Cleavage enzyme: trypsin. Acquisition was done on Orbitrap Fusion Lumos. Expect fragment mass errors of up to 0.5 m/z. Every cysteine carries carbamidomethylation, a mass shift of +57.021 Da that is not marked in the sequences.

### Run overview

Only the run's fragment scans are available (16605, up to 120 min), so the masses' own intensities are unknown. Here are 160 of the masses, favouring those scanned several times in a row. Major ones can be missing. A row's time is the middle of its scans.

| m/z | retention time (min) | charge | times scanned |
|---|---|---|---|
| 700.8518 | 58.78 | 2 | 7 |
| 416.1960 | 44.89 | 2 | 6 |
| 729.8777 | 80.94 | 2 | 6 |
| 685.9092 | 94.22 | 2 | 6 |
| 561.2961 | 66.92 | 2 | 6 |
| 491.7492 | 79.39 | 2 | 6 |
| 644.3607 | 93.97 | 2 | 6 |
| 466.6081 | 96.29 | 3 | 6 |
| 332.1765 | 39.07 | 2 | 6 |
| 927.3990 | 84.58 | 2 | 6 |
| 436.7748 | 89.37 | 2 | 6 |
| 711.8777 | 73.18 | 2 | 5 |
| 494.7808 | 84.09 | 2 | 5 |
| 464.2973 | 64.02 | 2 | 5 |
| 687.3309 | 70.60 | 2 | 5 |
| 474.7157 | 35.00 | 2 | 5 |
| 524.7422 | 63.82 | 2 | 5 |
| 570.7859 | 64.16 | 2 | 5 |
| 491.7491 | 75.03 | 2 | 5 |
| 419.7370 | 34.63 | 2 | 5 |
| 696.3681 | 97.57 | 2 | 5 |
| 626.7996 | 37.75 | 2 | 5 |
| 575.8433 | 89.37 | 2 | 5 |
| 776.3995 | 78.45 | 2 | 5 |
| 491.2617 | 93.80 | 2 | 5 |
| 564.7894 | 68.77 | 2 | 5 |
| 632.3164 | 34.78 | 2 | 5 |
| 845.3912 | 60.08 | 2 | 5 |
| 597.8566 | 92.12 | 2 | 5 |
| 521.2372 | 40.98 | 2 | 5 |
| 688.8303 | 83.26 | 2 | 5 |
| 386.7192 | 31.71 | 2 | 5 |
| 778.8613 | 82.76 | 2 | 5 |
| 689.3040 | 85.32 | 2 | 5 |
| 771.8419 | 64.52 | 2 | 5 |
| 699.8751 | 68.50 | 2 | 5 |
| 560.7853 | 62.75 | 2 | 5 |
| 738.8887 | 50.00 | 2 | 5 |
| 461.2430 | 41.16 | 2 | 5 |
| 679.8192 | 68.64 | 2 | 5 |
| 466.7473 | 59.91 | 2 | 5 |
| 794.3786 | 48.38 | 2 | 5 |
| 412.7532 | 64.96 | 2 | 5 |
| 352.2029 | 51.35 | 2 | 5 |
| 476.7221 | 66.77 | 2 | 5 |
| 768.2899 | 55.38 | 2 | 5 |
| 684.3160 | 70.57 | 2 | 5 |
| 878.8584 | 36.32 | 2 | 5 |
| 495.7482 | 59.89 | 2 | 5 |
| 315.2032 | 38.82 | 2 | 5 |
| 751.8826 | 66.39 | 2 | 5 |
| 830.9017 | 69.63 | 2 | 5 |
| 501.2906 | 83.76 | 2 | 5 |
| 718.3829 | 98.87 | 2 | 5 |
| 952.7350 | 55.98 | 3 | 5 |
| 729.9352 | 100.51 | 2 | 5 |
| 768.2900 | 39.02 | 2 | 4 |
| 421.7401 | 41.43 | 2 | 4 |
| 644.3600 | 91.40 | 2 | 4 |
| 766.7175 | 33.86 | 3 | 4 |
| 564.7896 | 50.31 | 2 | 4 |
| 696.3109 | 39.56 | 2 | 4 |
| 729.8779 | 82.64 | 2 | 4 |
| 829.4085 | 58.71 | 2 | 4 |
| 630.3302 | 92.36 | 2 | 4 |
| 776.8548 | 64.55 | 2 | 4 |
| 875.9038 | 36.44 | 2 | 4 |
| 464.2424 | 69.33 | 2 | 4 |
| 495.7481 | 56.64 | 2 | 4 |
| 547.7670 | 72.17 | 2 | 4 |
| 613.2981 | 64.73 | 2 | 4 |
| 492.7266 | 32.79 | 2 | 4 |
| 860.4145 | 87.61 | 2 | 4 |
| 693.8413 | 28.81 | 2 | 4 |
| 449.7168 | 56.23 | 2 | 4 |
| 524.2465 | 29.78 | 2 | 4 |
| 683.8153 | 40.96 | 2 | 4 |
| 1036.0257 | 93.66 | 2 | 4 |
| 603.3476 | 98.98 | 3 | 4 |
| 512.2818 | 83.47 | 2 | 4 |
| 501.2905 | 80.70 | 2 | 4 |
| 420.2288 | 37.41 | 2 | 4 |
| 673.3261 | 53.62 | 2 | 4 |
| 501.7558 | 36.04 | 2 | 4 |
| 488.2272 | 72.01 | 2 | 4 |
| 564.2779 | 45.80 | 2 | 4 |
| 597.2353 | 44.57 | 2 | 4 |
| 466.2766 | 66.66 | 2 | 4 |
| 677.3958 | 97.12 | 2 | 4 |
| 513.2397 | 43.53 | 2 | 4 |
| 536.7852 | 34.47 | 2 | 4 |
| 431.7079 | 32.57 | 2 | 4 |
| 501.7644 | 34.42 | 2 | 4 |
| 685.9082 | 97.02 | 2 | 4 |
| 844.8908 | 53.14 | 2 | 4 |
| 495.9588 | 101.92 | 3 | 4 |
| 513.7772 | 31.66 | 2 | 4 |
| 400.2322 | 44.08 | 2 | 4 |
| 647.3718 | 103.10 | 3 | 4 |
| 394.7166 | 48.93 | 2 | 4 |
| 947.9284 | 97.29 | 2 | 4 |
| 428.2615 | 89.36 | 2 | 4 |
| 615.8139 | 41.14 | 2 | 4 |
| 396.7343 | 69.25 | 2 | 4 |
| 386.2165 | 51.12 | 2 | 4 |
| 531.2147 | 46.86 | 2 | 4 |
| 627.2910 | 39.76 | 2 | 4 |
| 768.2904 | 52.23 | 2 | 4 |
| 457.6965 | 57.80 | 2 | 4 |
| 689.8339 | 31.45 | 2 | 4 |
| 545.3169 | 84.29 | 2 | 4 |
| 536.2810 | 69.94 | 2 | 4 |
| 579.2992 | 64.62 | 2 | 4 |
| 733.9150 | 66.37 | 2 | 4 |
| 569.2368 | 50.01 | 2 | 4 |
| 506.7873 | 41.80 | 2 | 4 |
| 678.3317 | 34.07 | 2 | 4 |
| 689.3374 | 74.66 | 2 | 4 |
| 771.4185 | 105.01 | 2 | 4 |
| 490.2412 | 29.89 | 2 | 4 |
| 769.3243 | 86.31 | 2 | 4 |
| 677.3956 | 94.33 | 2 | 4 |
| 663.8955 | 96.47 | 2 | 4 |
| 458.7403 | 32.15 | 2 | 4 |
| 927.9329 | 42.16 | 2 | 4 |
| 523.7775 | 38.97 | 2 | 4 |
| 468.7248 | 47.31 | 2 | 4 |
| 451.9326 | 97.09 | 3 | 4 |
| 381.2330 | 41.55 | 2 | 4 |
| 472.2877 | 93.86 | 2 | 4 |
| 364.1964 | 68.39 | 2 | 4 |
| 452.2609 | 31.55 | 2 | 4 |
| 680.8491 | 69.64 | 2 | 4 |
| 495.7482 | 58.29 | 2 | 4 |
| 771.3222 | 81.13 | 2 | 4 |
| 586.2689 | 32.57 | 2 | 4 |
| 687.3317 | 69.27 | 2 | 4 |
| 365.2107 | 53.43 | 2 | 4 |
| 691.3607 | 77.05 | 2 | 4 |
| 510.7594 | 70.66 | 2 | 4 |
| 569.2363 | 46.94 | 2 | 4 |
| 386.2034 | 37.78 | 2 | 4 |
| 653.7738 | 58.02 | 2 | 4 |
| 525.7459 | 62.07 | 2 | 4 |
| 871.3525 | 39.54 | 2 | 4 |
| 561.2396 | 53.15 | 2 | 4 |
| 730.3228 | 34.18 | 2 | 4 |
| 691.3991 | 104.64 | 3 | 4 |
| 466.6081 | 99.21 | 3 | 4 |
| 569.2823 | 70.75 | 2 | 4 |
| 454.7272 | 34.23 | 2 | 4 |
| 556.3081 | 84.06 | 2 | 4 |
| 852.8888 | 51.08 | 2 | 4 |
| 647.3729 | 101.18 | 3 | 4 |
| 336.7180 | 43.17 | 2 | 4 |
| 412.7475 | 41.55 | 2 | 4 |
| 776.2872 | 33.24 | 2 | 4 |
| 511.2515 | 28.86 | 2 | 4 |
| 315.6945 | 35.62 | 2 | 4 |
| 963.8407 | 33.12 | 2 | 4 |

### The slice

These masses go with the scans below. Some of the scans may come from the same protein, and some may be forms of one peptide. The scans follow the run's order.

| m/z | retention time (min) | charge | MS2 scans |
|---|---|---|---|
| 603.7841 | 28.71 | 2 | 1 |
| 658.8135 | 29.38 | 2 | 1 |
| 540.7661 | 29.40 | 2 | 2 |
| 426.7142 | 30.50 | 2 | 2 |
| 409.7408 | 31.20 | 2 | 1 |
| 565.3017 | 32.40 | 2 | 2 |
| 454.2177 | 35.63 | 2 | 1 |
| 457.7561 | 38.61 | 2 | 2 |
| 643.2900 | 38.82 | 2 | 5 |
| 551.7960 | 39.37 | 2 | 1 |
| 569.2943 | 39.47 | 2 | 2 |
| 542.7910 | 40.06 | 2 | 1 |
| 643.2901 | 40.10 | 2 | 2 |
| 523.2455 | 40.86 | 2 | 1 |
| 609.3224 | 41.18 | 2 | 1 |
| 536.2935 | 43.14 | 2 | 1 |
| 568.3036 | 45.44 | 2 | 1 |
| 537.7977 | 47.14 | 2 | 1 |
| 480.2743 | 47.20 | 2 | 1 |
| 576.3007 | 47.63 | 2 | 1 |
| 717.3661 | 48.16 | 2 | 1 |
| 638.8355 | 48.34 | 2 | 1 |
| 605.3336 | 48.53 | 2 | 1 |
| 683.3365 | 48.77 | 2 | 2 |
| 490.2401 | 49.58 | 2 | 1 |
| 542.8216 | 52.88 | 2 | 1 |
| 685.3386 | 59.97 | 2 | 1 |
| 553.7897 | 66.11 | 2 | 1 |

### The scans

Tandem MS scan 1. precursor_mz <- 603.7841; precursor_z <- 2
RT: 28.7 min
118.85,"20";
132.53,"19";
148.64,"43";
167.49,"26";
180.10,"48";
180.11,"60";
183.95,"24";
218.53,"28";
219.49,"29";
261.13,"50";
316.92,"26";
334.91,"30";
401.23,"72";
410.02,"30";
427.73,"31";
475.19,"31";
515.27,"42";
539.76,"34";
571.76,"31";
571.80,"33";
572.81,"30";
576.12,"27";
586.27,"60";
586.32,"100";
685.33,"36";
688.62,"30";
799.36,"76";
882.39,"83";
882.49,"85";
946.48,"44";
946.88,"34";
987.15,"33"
Peak annotations:
y3	401.23
y4	515.27
y5	586.32
y6	685.33
y7	799.36
y8	946.48
b2	261.13
Peptide matches:
- IM[Oxidation]M[Oxidation]NVANPER [confident]

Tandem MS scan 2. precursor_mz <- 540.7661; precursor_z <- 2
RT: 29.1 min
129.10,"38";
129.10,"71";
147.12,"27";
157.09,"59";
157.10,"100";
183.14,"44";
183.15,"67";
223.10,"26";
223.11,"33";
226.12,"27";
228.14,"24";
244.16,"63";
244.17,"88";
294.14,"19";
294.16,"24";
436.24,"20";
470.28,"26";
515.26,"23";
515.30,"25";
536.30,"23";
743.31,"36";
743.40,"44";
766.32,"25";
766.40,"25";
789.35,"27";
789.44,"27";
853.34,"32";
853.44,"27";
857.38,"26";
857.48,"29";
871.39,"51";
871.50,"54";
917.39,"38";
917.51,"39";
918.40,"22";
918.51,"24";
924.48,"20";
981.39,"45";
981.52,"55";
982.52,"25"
Peak annotations:
y1	147.12
y2	294.16
y4	536.30
y6	766.32
y7	853.34
y8	924.48
y9	981.52
b2	157.10
b3	228.14
a2	129.10
y9 iso1	982.52
Peptide matches:
- VGASTEIEM[Oxidation]K [confident]

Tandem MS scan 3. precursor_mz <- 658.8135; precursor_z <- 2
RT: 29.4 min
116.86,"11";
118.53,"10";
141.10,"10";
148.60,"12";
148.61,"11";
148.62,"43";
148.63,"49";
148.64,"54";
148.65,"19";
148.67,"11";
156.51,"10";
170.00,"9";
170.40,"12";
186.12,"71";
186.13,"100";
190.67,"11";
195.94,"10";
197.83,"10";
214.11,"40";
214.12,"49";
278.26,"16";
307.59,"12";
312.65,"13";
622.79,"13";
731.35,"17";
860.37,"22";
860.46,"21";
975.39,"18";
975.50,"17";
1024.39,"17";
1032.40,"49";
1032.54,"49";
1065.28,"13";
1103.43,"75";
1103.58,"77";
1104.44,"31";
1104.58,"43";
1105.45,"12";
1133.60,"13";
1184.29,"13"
Peak annotations:
y7	731.35
y8	860.37
y9	975.39
y10	1032.40
y11	1103.58
b2	214.12
a2	186.13
y11 iso1	1104.44
Peptide matches:
- NVAGDEGSNGQLR [probable]

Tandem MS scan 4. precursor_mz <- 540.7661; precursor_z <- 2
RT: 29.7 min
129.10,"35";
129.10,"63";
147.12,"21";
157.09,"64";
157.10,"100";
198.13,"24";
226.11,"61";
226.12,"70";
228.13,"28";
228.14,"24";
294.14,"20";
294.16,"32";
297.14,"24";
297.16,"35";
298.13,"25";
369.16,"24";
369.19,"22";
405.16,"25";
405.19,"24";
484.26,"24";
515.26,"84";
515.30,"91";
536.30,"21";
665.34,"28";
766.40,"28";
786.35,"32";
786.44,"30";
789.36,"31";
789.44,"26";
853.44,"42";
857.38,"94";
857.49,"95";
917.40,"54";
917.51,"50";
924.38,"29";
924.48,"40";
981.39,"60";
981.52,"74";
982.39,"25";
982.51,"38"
The same precursor as scan 2. The peaks in common include scan 2's b3, y1, y2, y4, y6, y7, y8 and y9.
Peak annotations:
y1	147.12
y2	294.16
y4	536.30
y5	665.34
y6	766.40
y7	853.44
y8	924.48
y9	981.52
b2	157.10
b3	228.13
y3-H2O	405.16
b4-H2O	297.16
a2	129.10
y9 iso1	982.39
Peptide matches:
- VGASTEIEM[Oxidation]K [confident]

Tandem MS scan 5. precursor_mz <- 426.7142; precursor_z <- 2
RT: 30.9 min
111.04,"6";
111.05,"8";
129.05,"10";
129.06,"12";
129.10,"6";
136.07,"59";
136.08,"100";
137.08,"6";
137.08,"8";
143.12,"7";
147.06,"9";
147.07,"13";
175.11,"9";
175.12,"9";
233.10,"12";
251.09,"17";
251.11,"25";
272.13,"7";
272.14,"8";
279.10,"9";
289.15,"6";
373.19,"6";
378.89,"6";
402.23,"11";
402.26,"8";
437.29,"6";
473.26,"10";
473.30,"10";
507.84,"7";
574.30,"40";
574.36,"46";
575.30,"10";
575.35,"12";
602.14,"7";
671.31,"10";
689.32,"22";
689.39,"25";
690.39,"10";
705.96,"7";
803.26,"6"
Peak annotations:
y1	175.12
y2	289.15
y3	402.23
y4	473.30
y5	574.36
y6	689.39
b2	279.10
y2-NH3	272.14
y6-H2O	671.31
a2	251.11
y5 iso1	575.30
y6 iso1	690.39
Peptide matches:
- YDTAINR [confident]

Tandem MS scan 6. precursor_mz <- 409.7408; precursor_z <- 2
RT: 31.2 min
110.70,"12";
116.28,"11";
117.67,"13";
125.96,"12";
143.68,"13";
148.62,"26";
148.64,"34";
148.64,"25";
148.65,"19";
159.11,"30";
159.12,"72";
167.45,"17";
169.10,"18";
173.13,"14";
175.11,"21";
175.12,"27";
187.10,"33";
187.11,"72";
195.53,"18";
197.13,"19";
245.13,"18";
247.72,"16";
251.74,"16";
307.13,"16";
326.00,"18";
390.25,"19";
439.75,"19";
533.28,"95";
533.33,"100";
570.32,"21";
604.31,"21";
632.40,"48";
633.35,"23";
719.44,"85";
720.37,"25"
Peak annotations:
y1	175.12
y5	533.33
y6	632.40
y7	719.44
b2	187.11
y2-NH3	245.13
b2-H2O	169.10
a2	159.12
y6 iso1	633.35
y7 iso1	720.37
Peptide matches:
- VSVATVSR [likely]

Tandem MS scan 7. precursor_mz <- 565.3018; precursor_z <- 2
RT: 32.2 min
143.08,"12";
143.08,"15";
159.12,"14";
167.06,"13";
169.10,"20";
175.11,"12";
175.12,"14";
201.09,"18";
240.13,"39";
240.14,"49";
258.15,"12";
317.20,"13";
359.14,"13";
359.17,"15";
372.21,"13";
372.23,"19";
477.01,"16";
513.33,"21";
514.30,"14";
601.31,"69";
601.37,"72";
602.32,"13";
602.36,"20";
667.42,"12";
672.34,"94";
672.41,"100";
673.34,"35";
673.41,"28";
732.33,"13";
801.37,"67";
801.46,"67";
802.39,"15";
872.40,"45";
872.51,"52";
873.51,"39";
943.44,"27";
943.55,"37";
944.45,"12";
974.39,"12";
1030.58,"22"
Peak annotations:
y1	175.12
y3	317.20
y6	601.37
y7	672.41
y8	801.46
y9	872.51
y10	943.55
y11	1030.58
b3	258.15
b2-H2O	169.10
b3-H2O	240.14
b8-H2O	667.42
a2	159.12
y6 iso1	602.32
y7 iso1	673.34
y8 iso1	802.39
y10 iso1	944.45
Peptide matches:
- VSAAEAGVQAAR [confident]

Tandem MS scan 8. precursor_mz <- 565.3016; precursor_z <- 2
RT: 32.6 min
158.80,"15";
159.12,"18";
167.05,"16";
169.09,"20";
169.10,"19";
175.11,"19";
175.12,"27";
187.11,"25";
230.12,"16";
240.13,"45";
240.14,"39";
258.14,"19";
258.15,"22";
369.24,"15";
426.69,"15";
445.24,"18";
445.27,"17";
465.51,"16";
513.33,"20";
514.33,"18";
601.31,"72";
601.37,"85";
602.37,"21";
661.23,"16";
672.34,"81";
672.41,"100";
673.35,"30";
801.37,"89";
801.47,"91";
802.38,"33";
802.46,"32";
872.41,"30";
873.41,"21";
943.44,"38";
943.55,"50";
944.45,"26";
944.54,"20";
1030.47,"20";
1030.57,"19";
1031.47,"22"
Same precursor as scan 7 and at about the same time. Shared peaks include scan 7's b3, y1, y6, y7, y8, y9, y10 and y11.
Peak annotations:
y1	175.12
y4	445.24
y6	601.37
y7	672.41
y8	801.47
y9	872.41
y10	943.55
y11	1030.47
b2	187.11
b3	258.15
b2-H2O	169.09
b3-H2O	240.13
a2	159.12
a3	230.12
y6 iso1	602.37
y7 iso1	673.35
y8 iso1	802.38
y9 iso1	873.41
y10 iso1	944.45
Peptide matches:
- VSAAEAGVQAAR [confident]

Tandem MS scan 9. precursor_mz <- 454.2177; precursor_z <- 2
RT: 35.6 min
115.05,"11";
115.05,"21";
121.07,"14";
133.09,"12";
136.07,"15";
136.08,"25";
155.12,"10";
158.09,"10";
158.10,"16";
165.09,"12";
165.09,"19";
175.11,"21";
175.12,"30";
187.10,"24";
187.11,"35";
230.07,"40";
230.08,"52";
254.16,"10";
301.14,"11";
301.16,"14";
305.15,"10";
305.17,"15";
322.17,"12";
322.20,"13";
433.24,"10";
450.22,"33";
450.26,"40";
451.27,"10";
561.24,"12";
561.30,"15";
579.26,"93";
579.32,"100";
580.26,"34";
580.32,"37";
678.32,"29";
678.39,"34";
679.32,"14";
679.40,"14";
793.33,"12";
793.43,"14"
Peak annotations:
y1	175.12
y2	322.20
y3	450.26
y4	579.32
y5	678.39
y6	793.43
b2	115.05
b3	230.08
y1-NH3	158.10
y2-NH3	305.17
y3-NH3	433.24
y4-H2O	561.30
a4	301.16
y3 iso1	451.27
y4 iso1	580.26
y5 iso1	679.32
Peptide matches:
- GGDVEQFR [confident]

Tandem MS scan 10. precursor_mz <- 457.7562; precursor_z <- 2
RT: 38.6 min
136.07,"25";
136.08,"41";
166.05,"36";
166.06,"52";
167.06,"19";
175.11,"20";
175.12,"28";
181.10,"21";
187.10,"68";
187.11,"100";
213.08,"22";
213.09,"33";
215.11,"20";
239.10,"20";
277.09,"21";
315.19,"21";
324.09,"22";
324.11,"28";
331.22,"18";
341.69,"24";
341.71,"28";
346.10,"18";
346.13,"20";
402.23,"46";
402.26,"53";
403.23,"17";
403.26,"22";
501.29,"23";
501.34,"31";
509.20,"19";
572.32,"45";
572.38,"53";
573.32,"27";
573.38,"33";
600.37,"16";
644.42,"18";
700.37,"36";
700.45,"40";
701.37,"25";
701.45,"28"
Peak annotations:
y1	175.12
y3	331.22
y4	402.26
y5	501.34
y6	572.38
y7	700.45
b2	215.11
a2	187.11
a3	315.19
y4 iso1	403.23
Peptide matches:
- DVQAVAGVR [confident]

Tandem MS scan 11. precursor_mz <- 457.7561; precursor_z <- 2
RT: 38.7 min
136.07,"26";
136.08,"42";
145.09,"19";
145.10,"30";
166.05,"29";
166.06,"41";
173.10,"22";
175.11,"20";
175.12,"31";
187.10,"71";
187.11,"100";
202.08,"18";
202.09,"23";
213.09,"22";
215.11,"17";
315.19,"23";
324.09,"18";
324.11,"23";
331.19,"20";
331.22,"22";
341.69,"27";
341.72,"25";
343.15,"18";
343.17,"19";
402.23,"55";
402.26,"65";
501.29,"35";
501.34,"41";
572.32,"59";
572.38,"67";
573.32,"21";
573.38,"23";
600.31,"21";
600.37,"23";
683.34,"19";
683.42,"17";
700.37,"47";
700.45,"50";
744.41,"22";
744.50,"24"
Same precursor as scan 10 and at about the same time. Shared peaks include scan 10's b2, y1, y3, y4, y5, y6 and y7.
Peak annotations:
y1	175.12
y3	331.22
y4	402.26
y5	501.34
y6	572.38
y7	700.45
b2	215.11
b3	343.17
y7-NH3	683.34
a2	187.11
a3	315.19
y6 iso1	573.32
Peptide matches:
- DVQAVAGVR [confident]

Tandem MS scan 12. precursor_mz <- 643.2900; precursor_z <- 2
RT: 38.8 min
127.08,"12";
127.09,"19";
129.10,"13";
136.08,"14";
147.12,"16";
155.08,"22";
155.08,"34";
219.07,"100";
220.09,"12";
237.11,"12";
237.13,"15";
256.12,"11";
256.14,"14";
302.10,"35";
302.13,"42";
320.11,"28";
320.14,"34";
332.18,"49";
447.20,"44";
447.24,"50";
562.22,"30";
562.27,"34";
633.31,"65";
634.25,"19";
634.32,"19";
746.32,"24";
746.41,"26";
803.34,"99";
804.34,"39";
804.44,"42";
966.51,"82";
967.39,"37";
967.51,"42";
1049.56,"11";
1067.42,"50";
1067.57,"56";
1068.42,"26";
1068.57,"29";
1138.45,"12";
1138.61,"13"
Peak annotations:
y1	147.12
y3	332.18
y4	447.24
y5	562.27
y6	633.31
y7	746.41
y8	803.34
y9	966.51
y10	1067.57
y11	1138.61
b2	219.07
b3	320.14
y1-H2O	129.10
y10-H2O	1049.56
b3-H2O	302.13
imm(Y)	136.08
y8 iso1	804.34
y9 iso1	967.39
y10 iso1	1068.42
Peptide matches:
- M[Oxidation]ATYGLADDGQK [confident]

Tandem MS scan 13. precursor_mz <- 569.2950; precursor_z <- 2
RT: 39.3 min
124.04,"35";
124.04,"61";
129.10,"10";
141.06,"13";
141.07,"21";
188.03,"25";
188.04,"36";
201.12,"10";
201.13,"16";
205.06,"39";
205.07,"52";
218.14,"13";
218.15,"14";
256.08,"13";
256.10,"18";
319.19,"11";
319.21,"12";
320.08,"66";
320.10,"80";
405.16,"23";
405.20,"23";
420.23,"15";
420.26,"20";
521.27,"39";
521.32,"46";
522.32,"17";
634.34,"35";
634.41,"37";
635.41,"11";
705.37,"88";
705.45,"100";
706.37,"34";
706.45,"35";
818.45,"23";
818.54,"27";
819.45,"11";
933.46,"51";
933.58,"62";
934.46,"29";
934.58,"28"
Peak annotations:
y2	218.15
y3	319.21
y4	420.26
y5	521.32
y6	634.41
y7	705.45
y8	818.54
y9	933.58
b2	205.07
b3	320.10
y1-H2O	129.10
y2-NH3	201.13
b2-NH3	188.03
a4	405.16
y5 iso1	522.32
y6 iso1	635.41
y7 iso1	706.37
y9 iso1	934.46
Peptide matches:
- GM[Oxidation]DIAITTTAK [confident]

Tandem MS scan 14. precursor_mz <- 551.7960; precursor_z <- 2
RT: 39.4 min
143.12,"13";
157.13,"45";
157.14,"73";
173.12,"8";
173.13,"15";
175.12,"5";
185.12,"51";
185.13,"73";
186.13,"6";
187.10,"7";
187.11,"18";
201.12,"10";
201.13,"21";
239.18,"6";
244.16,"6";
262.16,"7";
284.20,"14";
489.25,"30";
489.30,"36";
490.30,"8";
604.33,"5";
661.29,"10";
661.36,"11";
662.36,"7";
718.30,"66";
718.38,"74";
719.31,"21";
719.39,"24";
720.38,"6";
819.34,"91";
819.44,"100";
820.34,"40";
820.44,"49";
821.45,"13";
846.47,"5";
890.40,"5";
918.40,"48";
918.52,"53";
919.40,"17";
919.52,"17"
Peak annotations:
y1	175.12
y5	489.30
y6	604.33
y7	661.36
y8	718.38
y9	819.44
y10	918.52
b2	185.13
b3	284.20
a2 or y1-H2O	157.13
y5 iso1	490.30
y8 iso1	719.31
y9 iso1	820.34
y10 iso1	919.40
Peptide matches:
- AIVTGGDSGIGR [confident]

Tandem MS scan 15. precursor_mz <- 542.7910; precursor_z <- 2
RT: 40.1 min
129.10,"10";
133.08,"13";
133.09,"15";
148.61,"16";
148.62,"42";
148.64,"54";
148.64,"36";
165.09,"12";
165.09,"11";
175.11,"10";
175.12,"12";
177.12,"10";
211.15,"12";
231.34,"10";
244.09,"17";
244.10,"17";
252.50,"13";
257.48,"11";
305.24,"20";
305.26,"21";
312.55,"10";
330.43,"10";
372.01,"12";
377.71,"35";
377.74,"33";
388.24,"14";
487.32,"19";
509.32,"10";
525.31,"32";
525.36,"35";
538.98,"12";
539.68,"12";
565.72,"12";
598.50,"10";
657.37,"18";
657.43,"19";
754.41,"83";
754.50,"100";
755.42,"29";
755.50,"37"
Peak annotations:
y1	175.12
y4	388.24
y5	487.32
y7	657.43
y8	754.50
y8²⁺	377.71
b3	244.10
y8 iso1	755.42
Peptide matches:
- GDASPGLVAAAR [confident]

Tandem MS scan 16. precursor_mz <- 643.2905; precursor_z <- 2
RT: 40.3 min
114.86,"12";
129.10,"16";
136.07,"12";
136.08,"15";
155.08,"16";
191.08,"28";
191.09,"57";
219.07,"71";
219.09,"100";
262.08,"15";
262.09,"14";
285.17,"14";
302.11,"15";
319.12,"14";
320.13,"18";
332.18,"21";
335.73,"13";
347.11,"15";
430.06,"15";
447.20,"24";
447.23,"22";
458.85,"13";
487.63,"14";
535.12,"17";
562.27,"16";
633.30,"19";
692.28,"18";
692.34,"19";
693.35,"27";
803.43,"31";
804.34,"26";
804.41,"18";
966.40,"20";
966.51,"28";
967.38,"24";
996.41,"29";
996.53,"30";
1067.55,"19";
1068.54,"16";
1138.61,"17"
The same precursor as scan 12. Recurring here: scan 12's y3, y4, y5, y6, y8, y9, y10 and y11.
Peak annotations:
y3	332.18
y4	447.20
y5	562.27
y6	633.30
y8	803.43
y9	966.51
y10	1067.55
y11	1138.61
b2	219.09
b3	320.13
y1-H2O	129.10
b3-H2O	302.11
a2	191.09
imm(Y)	136.08
y10 iso1	1068.54
Peptide matches:
- M[Oxidation]ATYGLADDGQK [confident]

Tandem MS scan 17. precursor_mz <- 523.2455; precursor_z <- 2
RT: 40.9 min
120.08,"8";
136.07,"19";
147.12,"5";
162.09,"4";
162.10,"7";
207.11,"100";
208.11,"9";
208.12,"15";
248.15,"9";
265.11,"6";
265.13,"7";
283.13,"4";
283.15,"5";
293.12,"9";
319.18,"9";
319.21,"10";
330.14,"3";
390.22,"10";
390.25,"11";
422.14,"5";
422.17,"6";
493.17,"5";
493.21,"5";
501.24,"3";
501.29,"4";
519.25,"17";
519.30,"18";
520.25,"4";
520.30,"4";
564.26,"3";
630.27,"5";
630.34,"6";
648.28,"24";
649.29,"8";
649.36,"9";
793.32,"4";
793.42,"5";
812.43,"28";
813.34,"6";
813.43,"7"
Peak annotations:
y1	147.12
y2	248.15
y3	319.21
y4	390.25
y5	519.30
y6	648.28
y5-H2O	501.29
y6-H2O	630.34
y7-H2O	793.42
a2	207.11
imm(F)	120.08
imm(Y)	136.07
y5 iso1	520.25
y6 iso1	649.29
Peptide matches:
- SFYEEAATK [confident]

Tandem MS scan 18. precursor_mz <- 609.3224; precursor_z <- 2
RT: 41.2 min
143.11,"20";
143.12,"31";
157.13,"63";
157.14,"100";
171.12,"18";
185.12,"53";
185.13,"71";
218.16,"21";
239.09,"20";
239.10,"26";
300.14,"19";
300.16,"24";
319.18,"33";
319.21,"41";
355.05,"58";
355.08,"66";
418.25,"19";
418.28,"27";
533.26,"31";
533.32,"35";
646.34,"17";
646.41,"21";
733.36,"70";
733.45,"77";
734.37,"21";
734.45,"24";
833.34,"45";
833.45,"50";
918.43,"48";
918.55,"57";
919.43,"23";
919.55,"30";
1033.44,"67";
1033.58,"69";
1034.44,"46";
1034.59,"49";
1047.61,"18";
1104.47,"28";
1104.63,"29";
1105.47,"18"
Peak annotations:
y2	218.16
y3	319.21
y4	418.28
y5	533.32
y6	646.41
y7	733.45
y9	918.55
y10	1033.58
y11	1104.63
b2	185.13
b3	300.16
a2	157.14
y7 iso1	734.37
y9 iso1	919.43
y10 iso1	1034.44
y11 iso1	1105.47
Peptide matches:
- LADGQSIDVTAK [confident]

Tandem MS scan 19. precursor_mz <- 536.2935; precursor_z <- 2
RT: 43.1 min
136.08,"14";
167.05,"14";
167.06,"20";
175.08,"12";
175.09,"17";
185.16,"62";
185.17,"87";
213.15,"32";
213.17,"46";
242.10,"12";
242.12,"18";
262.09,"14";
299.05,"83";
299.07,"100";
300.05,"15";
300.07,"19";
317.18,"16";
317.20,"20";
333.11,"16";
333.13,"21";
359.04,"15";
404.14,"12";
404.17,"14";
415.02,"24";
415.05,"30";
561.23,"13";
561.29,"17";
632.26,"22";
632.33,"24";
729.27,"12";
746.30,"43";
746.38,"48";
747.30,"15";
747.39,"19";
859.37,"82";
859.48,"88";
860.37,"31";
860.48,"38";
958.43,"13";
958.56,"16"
Peak annotations:
y1	175.09
y3	317.20
y5	561.29
y6	632.33
y7	746.38
y8	859.48
y9	958.56
b2	213.17
y7-NH3	729.27
a2	185.17
y7 iso1	747.30
y8 iso1	860.37
Peptide matches:
- IVLNAEDAAR [confident]

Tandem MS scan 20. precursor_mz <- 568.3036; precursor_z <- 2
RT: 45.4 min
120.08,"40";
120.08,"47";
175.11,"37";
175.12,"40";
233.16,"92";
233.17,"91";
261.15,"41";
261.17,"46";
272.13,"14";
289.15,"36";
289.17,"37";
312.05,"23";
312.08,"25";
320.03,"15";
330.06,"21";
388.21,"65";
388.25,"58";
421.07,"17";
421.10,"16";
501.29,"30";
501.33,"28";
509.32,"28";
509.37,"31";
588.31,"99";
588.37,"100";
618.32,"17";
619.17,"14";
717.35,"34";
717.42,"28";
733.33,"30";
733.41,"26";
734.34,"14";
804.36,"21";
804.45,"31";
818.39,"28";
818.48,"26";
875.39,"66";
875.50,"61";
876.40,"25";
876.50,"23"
Peak annotations:
y6	618.32
y7	733.33
y8	804.45
y9	875.39
b2	261.17
a2	233.16
Peptide matches:
- FLAADAVETAK [probable]

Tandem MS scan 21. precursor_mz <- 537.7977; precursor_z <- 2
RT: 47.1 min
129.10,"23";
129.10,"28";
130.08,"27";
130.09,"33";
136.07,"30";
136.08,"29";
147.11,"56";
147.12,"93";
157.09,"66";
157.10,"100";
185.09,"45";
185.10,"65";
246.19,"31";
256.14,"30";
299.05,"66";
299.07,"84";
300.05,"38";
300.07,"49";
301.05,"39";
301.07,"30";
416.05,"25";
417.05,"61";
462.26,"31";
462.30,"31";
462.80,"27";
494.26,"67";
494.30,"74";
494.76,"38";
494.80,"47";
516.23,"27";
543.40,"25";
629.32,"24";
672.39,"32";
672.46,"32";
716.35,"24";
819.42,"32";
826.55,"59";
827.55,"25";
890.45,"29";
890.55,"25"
Peak annotations:
y1	147.12
y2	246.19
y5	543.40
y6	672.39
y7	819.42
y8	890.45
y9²⁺	494.30
b2	185.10
b3	256.14
b7	716.35
y1-H2O	129.10
a2	157.10
Peptide matches:
- SPAM[Oxidation]EALLVK [confident]

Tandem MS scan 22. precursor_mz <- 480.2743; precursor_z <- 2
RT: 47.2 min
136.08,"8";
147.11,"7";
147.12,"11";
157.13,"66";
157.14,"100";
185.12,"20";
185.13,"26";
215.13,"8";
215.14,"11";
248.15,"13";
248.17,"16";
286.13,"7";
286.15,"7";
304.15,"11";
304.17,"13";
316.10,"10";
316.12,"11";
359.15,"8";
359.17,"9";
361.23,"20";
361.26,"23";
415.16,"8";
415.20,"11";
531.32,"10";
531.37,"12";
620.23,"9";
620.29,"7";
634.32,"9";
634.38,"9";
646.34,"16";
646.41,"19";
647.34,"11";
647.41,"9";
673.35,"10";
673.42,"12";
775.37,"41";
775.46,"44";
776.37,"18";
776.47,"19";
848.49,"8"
Peak annotations:
y1	147.12
y2	248.17
y3	361.26
y5	531.37
y6	646.41
y7	775.46
b2	185.13
a2	157.14
a3	286.13
y7 iso1	776.37
Peptide matches:
- ALEDAVLTK [confident]

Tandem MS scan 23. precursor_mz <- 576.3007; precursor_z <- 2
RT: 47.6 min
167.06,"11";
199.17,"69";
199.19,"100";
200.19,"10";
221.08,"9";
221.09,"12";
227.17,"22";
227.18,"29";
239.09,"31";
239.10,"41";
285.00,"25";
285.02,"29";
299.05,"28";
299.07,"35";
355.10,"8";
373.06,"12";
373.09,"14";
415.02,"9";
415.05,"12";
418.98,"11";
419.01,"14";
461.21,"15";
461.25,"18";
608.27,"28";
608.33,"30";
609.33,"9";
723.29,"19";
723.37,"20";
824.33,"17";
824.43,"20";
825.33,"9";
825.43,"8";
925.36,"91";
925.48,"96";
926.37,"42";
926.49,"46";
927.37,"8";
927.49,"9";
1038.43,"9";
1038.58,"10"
Peak annotations:
y4	461.25
y5	608.33
y6	723.37
y7	824.43
y8	925.48
y9	1038.58
b2	227.18
a2	199.19
y5 iso1	609.33
y7 iso1	825.33
y8 iso1	926.37
Peptide matches:
- IITTDFGQEK [confident]

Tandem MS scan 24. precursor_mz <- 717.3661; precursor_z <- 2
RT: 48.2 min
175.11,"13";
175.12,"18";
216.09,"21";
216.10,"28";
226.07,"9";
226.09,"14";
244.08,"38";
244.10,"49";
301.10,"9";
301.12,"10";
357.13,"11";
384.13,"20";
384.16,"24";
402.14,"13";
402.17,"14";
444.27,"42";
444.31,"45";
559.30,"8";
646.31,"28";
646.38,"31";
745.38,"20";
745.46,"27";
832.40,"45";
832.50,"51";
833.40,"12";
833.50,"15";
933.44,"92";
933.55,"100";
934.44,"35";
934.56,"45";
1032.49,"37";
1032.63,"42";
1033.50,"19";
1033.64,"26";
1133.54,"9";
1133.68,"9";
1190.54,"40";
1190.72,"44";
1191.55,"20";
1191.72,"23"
Peak annotations:
y1	175.12
y4	444.31
y5	559.30
y6	646.38
y7	745.46
y8	832.50
y9	933.55
y10	1032.63
y11	1133.68
y12	1190.72
b2	244.10
b3	301.12
b4	402.17
b2-H2O	226.09
b4-H2O	384.16
a2	216.10
y8 iso1	833.40
y9 iso1	934.44
y10 iso1	1033.50
y12 iso1	1191.55
Peptide matches:
- NEGTVTSVSDGIVR [confident]

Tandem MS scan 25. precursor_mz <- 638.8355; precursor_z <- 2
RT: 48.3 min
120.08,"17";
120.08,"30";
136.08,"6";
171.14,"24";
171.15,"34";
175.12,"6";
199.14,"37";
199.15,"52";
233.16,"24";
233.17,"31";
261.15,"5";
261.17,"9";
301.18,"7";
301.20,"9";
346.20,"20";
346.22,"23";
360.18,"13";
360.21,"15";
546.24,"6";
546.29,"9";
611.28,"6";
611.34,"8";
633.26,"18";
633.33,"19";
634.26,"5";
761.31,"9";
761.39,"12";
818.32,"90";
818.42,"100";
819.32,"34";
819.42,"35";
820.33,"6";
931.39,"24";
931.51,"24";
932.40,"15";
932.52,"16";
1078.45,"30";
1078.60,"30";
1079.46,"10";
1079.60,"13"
Peak annotations:
y1	175.12
y3	360.21
y5	546.29
y6	633.33
y7	761.39
y8	818.42
y9	931.51
y10	1078.60
b2	199.15
b3	346.22
a2	171.15
imm(F)	120.08
y6 iso1	634.26
y8 iso1	819.32
y9 iso1	932.40
y10 iso1	1079.46
Peptide matches:
- VVFIGQSADNAR [confident]

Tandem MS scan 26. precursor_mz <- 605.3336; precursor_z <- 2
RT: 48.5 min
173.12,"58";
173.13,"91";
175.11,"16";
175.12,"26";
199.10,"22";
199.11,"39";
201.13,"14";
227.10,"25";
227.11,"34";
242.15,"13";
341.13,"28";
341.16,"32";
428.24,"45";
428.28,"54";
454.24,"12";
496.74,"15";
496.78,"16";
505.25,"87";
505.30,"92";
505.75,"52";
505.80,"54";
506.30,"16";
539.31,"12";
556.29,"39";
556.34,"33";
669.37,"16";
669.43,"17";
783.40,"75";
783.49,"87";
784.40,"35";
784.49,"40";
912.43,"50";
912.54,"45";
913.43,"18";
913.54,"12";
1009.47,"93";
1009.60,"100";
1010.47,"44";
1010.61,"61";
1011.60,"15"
Peak annotations:
y1	175.12
y4	428.28
y5	556.29
y6	669.43
y7	783.49
y8	912.43
y9	1009.60
y9²⁺	505.30
b2	201.13
y5-NH3	539.31
a2	173.13
y7 iso1	784.40
y9 iso1	1010.47
Peptide matches:
- SLPENLQGPVR [confident]

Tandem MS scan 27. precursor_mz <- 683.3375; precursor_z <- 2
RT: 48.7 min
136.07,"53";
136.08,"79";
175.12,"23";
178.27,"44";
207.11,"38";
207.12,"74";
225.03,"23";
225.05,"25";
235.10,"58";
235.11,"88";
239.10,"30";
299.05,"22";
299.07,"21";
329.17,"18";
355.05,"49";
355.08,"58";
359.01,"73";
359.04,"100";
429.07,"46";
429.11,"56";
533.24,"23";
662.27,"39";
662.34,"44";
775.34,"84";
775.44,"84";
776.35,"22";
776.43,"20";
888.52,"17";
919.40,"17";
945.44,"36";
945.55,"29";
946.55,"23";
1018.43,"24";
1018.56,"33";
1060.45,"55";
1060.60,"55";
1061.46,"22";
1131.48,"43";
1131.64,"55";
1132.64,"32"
Peak annotations:
y1	175.12
y5	533.24
y6	662.34
y7	775.34
y8	888.52
y9	945.44
y10	1060.45
y11	1131.64
b2	235.11
a2	207.12
y11 iso1	1132.64
Peptide matches:
- YAADGIIETAGER [confident]

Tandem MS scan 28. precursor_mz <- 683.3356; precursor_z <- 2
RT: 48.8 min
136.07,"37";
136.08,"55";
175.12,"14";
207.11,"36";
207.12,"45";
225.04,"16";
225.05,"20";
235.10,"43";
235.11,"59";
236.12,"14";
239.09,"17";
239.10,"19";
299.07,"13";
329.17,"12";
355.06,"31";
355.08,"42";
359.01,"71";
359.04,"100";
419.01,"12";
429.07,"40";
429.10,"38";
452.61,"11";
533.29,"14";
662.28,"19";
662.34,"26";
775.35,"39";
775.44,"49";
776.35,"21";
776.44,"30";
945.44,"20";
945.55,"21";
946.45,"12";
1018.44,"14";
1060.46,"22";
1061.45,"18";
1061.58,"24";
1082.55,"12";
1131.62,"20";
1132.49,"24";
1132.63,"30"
The same precursor as scan 27 and at about the same time. Recurring here: that scan's b2, y1, y5, y6, y7, y9, y10 and y11.
Peak annotations:
y1	175.12
y5	533.29
y6	662.34
y7	775.44
y9	945.55
y10	1060.46
y11	1131.62
b2	235.11
a2	207.12
y7 iso1	776.35
y9 iso1	946.45
y10 iso1	1061.45
Peptide matches:
- YAADGIIETAGER [confident]

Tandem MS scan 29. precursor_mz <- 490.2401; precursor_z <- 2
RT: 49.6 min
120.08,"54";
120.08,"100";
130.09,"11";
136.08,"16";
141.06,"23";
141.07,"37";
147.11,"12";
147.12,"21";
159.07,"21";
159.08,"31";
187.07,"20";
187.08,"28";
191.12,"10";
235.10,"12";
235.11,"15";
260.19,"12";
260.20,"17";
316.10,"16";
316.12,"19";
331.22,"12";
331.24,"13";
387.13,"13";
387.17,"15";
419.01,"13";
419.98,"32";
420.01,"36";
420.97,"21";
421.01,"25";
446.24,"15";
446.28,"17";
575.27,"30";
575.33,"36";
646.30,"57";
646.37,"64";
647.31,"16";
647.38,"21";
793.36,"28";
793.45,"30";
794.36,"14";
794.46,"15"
Peak annotations:
y1	147.12
y2	260.20
y3	331.24
y4	446.28
y5	575.33
y6	646.37
y7	793.45
b2	187.08
y1-NH3	130.09
b3-H2O	316.12
b4-H2O	387.17
a2	159.08
imm(F)	120.08
y6 iso1	647.31
y7 iso1	794.36
Peptide matches:
- ADFAEDALK [confident]

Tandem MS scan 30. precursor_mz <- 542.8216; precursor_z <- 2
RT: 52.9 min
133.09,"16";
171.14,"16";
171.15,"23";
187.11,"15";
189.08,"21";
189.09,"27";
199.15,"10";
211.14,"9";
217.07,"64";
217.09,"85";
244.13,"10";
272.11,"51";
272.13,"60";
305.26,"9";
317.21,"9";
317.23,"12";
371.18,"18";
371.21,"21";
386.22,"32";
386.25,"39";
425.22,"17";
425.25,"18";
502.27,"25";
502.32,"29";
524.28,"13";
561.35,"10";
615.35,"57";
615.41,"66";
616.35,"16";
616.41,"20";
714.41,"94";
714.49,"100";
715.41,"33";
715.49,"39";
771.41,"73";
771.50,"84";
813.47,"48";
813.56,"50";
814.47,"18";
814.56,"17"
Peak annotations:
y3	317.23
y5	502.32
y6	615.41
y7	714.49
y8	813.56
b3	272.13
b4	371.21
a3	244.13
y6 iso1	616.35
y7 iso1	715.41
y8 iso1	814.47
Peptide matches:
- GDVVVINAGLK [confident]

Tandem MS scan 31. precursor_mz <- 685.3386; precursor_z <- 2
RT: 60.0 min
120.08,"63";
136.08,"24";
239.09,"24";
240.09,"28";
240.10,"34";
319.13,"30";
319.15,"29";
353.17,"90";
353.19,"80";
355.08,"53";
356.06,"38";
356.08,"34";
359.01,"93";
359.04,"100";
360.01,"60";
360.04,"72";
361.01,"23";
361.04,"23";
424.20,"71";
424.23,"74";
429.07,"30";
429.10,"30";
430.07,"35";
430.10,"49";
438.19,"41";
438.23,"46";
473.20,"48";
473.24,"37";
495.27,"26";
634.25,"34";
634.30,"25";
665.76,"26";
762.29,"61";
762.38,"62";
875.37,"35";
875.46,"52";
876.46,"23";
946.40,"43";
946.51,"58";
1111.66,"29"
Peak annotations:
y5	634.25
y6	762.38
y7	875.46
y7²⁺	438.23
y8	946.51
b2	240.10
b3	353.17
b4	424.23
b5	495.27
y7 iso1	876.46
Peptide matches:
- [Gln->pyro-Glu]-QQLAALQDDTQR [confident]

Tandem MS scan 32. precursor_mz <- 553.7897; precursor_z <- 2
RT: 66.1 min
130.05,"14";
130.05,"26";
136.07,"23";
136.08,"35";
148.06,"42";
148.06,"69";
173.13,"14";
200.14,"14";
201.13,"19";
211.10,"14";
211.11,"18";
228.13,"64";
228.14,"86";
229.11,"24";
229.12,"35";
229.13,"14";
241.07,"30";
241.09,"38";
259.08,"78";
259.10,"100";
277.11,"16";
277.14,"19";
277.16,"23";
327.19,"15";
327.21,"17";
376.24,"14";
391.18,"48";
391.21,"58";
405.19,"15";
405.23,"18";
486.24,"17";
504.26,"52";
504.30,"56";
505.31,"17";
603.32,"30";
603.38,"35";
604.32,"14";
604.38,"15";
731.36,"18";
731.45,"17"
Peak annotations:
y1	148.06
y2	277.16
y3	376.24
y4	504.26
y5	603.32
b2	228.14
b3	391.21
b6	731.36
y1-H2O	130.05
b2-NH3	211.11
a2	200.14
b4-H2O or y4-H2O	486.24
imm(Y)	136.08
Peptide matches:
- VQYLVQVEE [confident]

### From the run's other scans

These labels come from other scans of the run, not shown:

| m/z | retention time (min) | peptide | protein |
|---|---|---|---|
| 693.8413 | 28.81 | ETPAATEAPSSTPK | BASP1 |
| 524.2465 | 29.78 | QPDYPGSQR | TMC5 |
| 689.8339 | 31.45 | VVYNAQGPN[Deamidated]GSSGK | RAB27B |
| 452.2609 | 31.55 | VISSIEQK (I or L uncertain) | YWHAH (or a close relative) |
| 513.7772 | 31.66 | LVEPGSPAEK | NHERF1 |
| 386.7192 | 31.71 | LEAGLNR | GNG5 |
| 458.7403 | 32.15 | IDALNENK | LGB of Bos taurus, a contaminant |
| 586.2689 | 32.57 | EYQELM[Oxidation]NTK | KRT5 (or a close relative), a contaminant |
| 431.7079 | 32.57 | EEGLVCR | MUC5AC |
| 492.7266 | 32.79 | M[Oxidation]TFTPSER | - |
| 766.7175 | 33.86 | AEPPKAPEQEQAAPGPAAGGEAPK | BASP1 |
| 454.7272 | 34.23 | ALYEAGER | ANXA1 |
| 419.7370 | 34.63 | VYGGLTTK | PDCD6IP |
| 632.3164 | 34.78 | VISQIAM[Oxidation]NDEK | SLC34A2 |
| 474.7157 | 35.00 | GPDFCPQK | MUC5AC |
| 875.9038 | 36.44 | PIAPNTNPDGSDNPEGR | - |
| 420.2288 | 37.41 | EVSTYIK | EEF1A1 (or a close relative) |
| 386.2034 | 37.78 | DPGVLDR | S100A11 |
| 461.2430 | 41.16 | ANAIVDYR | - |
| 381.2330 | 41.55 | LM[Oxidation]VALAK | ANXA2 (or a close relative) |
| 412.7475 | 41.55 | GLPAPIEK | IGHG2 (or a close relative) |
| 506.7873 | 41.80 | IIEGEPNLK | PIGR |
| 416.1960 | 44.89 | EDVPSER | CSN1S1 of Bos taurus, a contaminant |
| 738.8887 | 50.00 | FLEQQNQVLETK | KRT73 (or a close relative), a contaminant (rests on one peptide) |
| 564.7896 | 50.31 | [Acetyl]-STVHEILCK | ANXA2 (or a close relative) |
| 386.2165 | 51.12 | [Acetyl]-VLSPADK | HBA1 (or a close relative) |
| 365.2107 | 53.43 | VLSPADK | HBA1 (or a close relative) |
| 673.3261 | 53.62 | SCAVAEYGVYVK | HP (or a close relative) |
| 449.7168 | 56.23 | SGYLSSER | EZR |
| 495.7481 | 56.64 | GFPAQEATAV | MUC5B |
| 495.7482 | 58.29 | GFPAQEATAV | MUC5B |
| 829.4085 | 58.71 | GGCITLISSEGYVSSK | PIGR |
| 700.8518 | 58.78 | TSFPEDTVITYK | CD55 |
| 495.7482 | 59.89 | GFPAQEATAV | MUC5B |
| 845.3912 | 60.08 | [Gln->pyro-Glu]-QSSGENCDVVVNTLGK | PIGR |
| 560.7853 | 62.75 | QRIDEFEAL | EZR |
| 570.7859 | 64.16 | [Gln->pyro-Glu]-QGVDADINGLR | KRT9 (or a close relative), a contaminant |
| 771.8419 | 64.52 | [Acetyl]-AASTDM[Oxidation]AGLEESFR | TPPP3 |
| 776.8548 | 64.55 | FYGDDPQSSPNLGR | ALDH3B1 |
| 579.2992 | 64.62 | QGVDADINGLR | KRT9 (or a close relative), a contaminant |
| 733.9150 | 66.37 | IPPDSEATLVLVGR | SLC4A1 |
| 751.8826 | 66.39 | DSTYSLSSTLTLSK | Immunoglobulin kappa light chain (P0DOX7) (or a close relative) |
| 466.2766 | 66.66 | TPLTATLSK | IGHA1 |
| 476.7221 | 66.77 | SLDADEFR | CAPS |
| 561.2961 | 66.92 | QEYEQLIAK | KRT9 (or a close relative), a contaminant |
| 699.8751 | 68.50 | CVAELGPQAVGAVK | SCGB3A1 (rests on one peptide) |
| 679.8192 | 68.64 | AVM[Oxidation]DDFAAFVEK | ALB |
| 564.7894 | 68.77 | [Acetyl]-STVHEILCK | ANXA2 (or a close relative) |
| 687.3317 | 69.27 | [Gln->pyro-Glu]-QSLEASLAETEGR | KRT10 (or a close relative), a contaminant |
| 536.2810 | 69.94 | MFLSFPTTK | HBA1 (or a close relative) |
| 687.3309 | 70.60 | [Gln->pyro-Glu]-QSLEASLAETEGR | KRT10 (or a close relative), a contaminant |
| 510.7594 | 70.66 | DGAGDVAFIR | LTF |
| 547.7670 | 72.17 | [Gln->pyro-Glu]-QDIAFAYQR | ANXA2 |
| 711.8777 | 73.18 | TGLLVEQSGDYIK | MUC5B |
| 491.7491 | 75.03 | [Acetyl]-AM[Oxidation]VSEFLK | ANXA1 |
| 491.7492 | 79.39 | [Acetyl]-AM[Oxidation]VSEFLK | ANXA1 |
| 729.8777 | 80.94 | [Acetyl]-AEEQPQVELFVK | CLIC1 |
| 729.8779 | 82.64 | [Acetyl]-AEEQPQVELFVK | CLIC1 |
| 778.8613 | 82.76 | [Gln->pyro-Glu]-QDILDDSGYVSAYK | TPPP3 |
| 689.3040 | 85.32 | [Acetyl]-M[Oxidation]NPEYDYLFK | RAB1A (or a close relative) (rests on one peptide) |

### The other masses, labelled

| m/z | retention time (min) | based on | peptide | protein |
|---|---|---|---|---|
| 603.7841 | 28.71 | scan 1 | IM[Oxidation]M[Oxidation]NVANPER | - |
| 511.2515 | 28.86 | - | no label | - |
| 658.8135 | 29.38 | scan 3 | NVAGDEGSNGQLR | - |
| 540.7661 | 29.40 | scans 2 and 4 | VGASTEIEM[Oxidation]K | - |
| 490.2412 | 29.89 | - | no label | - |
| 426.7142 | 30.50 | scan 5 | YDTAINR | - |
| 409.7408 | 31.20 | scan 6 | VSVATVSR (uncertain) | - |
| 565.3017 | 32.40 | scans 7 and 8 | VSAAEAGVQAAR | - |
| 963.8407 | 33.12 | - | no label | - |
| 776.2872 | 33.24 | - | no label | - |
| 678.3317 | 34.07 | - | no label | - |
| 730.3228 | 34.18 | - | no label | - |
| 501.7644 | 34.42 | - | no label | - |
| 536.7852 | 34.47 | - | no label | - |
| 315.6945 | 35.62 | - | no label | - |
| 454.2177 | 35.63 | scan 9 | GGDVEQFR | - |
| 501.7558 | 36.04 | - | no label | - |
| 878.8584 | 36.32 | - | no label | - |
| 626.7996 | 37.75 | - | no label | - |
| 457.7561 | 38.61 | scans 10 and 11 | DVQAVAGVR | - |
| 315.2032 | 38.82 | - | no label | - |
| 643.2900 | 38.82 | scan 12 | M[Oxidation]ATYGLADDGQK | - |
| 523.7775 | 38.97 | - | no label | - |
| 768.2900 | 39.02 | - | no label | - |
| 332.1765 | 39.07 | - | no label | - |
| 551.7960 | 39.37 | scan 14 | AIVTGGDSGIGR | - |
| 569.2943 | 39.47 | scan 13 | GM[Oxidation]DIAITTTAK | - |
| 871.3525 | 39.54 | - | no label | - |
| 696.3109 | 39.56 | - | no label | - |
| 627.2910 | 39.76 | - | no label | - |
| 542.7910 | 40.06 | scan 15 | GDASPGLVAAAR | - |
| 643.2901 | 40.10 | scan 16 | M[Oxidation]ATYGLADDGQK | - |
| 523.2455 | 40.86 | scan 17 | SFYEEAATK | - |
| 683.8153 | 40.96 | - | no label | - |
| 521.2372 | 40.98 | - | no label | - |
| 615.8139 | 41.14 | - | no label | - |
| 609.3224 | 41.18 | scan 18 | LADGQSIDVTAK | - |
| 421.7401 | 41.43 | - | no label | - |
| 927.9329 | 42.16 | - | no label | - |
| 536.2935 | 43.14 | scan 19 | IVLNAEDAAR | - |
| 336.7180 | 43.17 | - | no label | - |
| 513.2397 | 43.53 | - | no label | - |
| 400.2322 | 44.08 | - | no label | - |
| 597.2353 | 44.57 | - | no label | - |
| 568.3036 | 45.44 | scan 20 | FLAADAVETAK | - |
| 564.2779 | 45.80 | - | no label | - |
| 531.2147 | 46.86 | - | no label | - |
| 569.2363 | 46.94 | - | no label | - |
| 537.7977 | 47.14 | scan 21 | SPAM[Oxidation]EALLVK | - |
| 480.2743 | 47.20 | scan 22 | ALEDAVLTK | - |
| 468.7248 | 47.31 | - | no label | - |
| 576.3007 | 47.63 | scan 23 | IITTDFGQEK | - |
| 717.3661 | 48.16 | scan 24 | NEGTVTSVSDGIVR | - |
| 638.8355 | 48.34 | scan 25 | VVFIGQSADNAR | - |
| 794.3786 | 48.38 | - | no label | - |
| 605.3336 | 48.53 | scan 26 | SLPENLQGPVR | - |
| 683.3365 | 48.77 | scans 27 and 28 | YAADGIIETAGER | - |
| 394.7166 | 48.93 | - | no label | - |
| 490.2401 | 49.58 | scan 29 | ADFAEDALK | - |
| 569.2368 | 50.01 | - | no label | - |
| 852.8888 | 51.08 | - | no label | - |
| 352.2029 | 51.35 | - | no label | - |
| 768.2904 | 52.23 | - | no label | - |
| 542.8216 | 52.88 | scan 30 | GDVVVINAGLK | - |
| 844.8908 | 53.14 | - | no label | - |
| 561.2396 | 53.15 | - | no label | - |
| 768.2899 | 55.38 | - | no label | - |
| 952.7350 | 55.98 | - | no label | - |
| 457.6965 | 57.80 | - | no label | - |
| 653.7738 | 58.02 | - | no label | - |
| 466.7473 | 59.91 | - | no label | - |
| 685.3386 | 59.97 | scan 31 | [Gln->pyro-Glu]-QQLAALQDDTQR | - |
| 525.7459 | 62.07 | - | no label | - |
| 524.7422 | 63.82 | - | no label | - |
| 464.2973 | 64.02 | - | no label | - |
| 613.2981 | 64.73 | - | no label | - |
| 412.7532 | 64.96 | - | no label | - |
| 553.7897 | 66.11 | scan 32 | VQYLVQVEE | - |
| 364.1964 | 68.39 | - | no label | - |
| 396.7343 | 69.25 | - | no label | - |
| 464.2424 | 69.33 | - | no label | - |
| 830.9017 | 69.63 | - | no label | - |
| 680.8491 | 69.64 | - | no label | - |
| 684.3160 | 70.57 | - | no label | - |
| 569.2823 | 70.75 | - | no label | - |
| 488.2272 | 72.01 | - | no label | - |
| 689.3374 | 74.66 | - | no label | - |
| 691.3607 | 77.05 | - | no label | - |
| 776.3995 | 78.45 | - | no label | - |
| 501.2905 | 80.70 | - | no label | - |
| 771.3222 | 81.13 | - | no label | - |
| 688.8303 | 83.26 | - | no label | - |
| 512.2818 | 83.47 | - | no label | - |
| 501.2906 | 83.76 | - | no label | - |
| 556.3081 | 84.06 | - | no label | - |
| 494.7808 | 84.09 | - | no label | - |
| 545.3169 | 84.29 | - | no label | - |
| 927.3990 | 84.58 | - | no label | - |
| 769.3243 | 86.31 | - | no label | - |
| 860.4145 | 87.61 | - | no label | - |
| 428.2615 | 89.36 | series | probably a PEG-type polymer or detergent, in a series with steps of C2H4O | - |
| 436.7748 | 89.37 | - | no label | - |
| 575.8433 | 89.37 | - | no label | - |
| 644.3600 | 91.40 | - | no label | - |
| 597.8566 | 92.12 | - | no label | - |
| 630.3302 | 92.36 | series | probably a PEG-type polymer or detergent, in a series with steps of C2H4O | - |
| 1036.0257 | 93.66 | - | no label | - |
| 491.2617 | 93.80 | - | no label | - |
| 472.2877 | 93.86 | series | probably a PEG-type polymer or detergent, in a series with steps of C2H4O | - |
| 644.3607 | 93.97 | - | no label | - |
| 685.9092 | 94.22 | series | probably a PEG-type polymer or detergent, in a series with steps of C2H4O | - |
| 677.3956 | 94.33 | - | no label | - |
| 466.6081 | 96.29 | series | probably a PEG-type polymer or detergent, in a series with steps of C2H4O | - |
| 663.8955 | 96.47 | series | probably a PEG-type polymer or detergent, in a series with steps of C2H4O | - |
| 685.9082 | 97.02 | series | probably a PEG-type polymer or detergent, in a series with steps of C2H4O | - |
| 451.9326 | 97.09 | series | probably a PEG-type polymer or detergent, in a series with steps of C2H4O | - |
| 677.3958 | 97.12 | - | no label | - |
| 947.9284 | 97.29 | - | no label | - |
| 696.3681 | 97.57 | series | probably a PEG-type polymer or detergent, in a series with steps of C2H4O | - |
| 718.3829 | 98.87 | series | probably a PEG-type polymer or detergent, in a series with steps of C2H4O | - |
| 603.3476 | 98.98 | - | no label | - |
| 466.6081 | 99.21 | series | probably a PEG-type polymer or detergent, in a series with steps of C2H4O | - |
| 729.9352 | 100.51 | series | probably a PEG-type polymer or detergent, in a series with steps of C2H4O | - |
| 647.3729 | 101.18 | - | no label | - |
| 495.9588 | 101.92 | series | probably a PEG-type polymer or detergent, in a series with steps of C2H4O | - |
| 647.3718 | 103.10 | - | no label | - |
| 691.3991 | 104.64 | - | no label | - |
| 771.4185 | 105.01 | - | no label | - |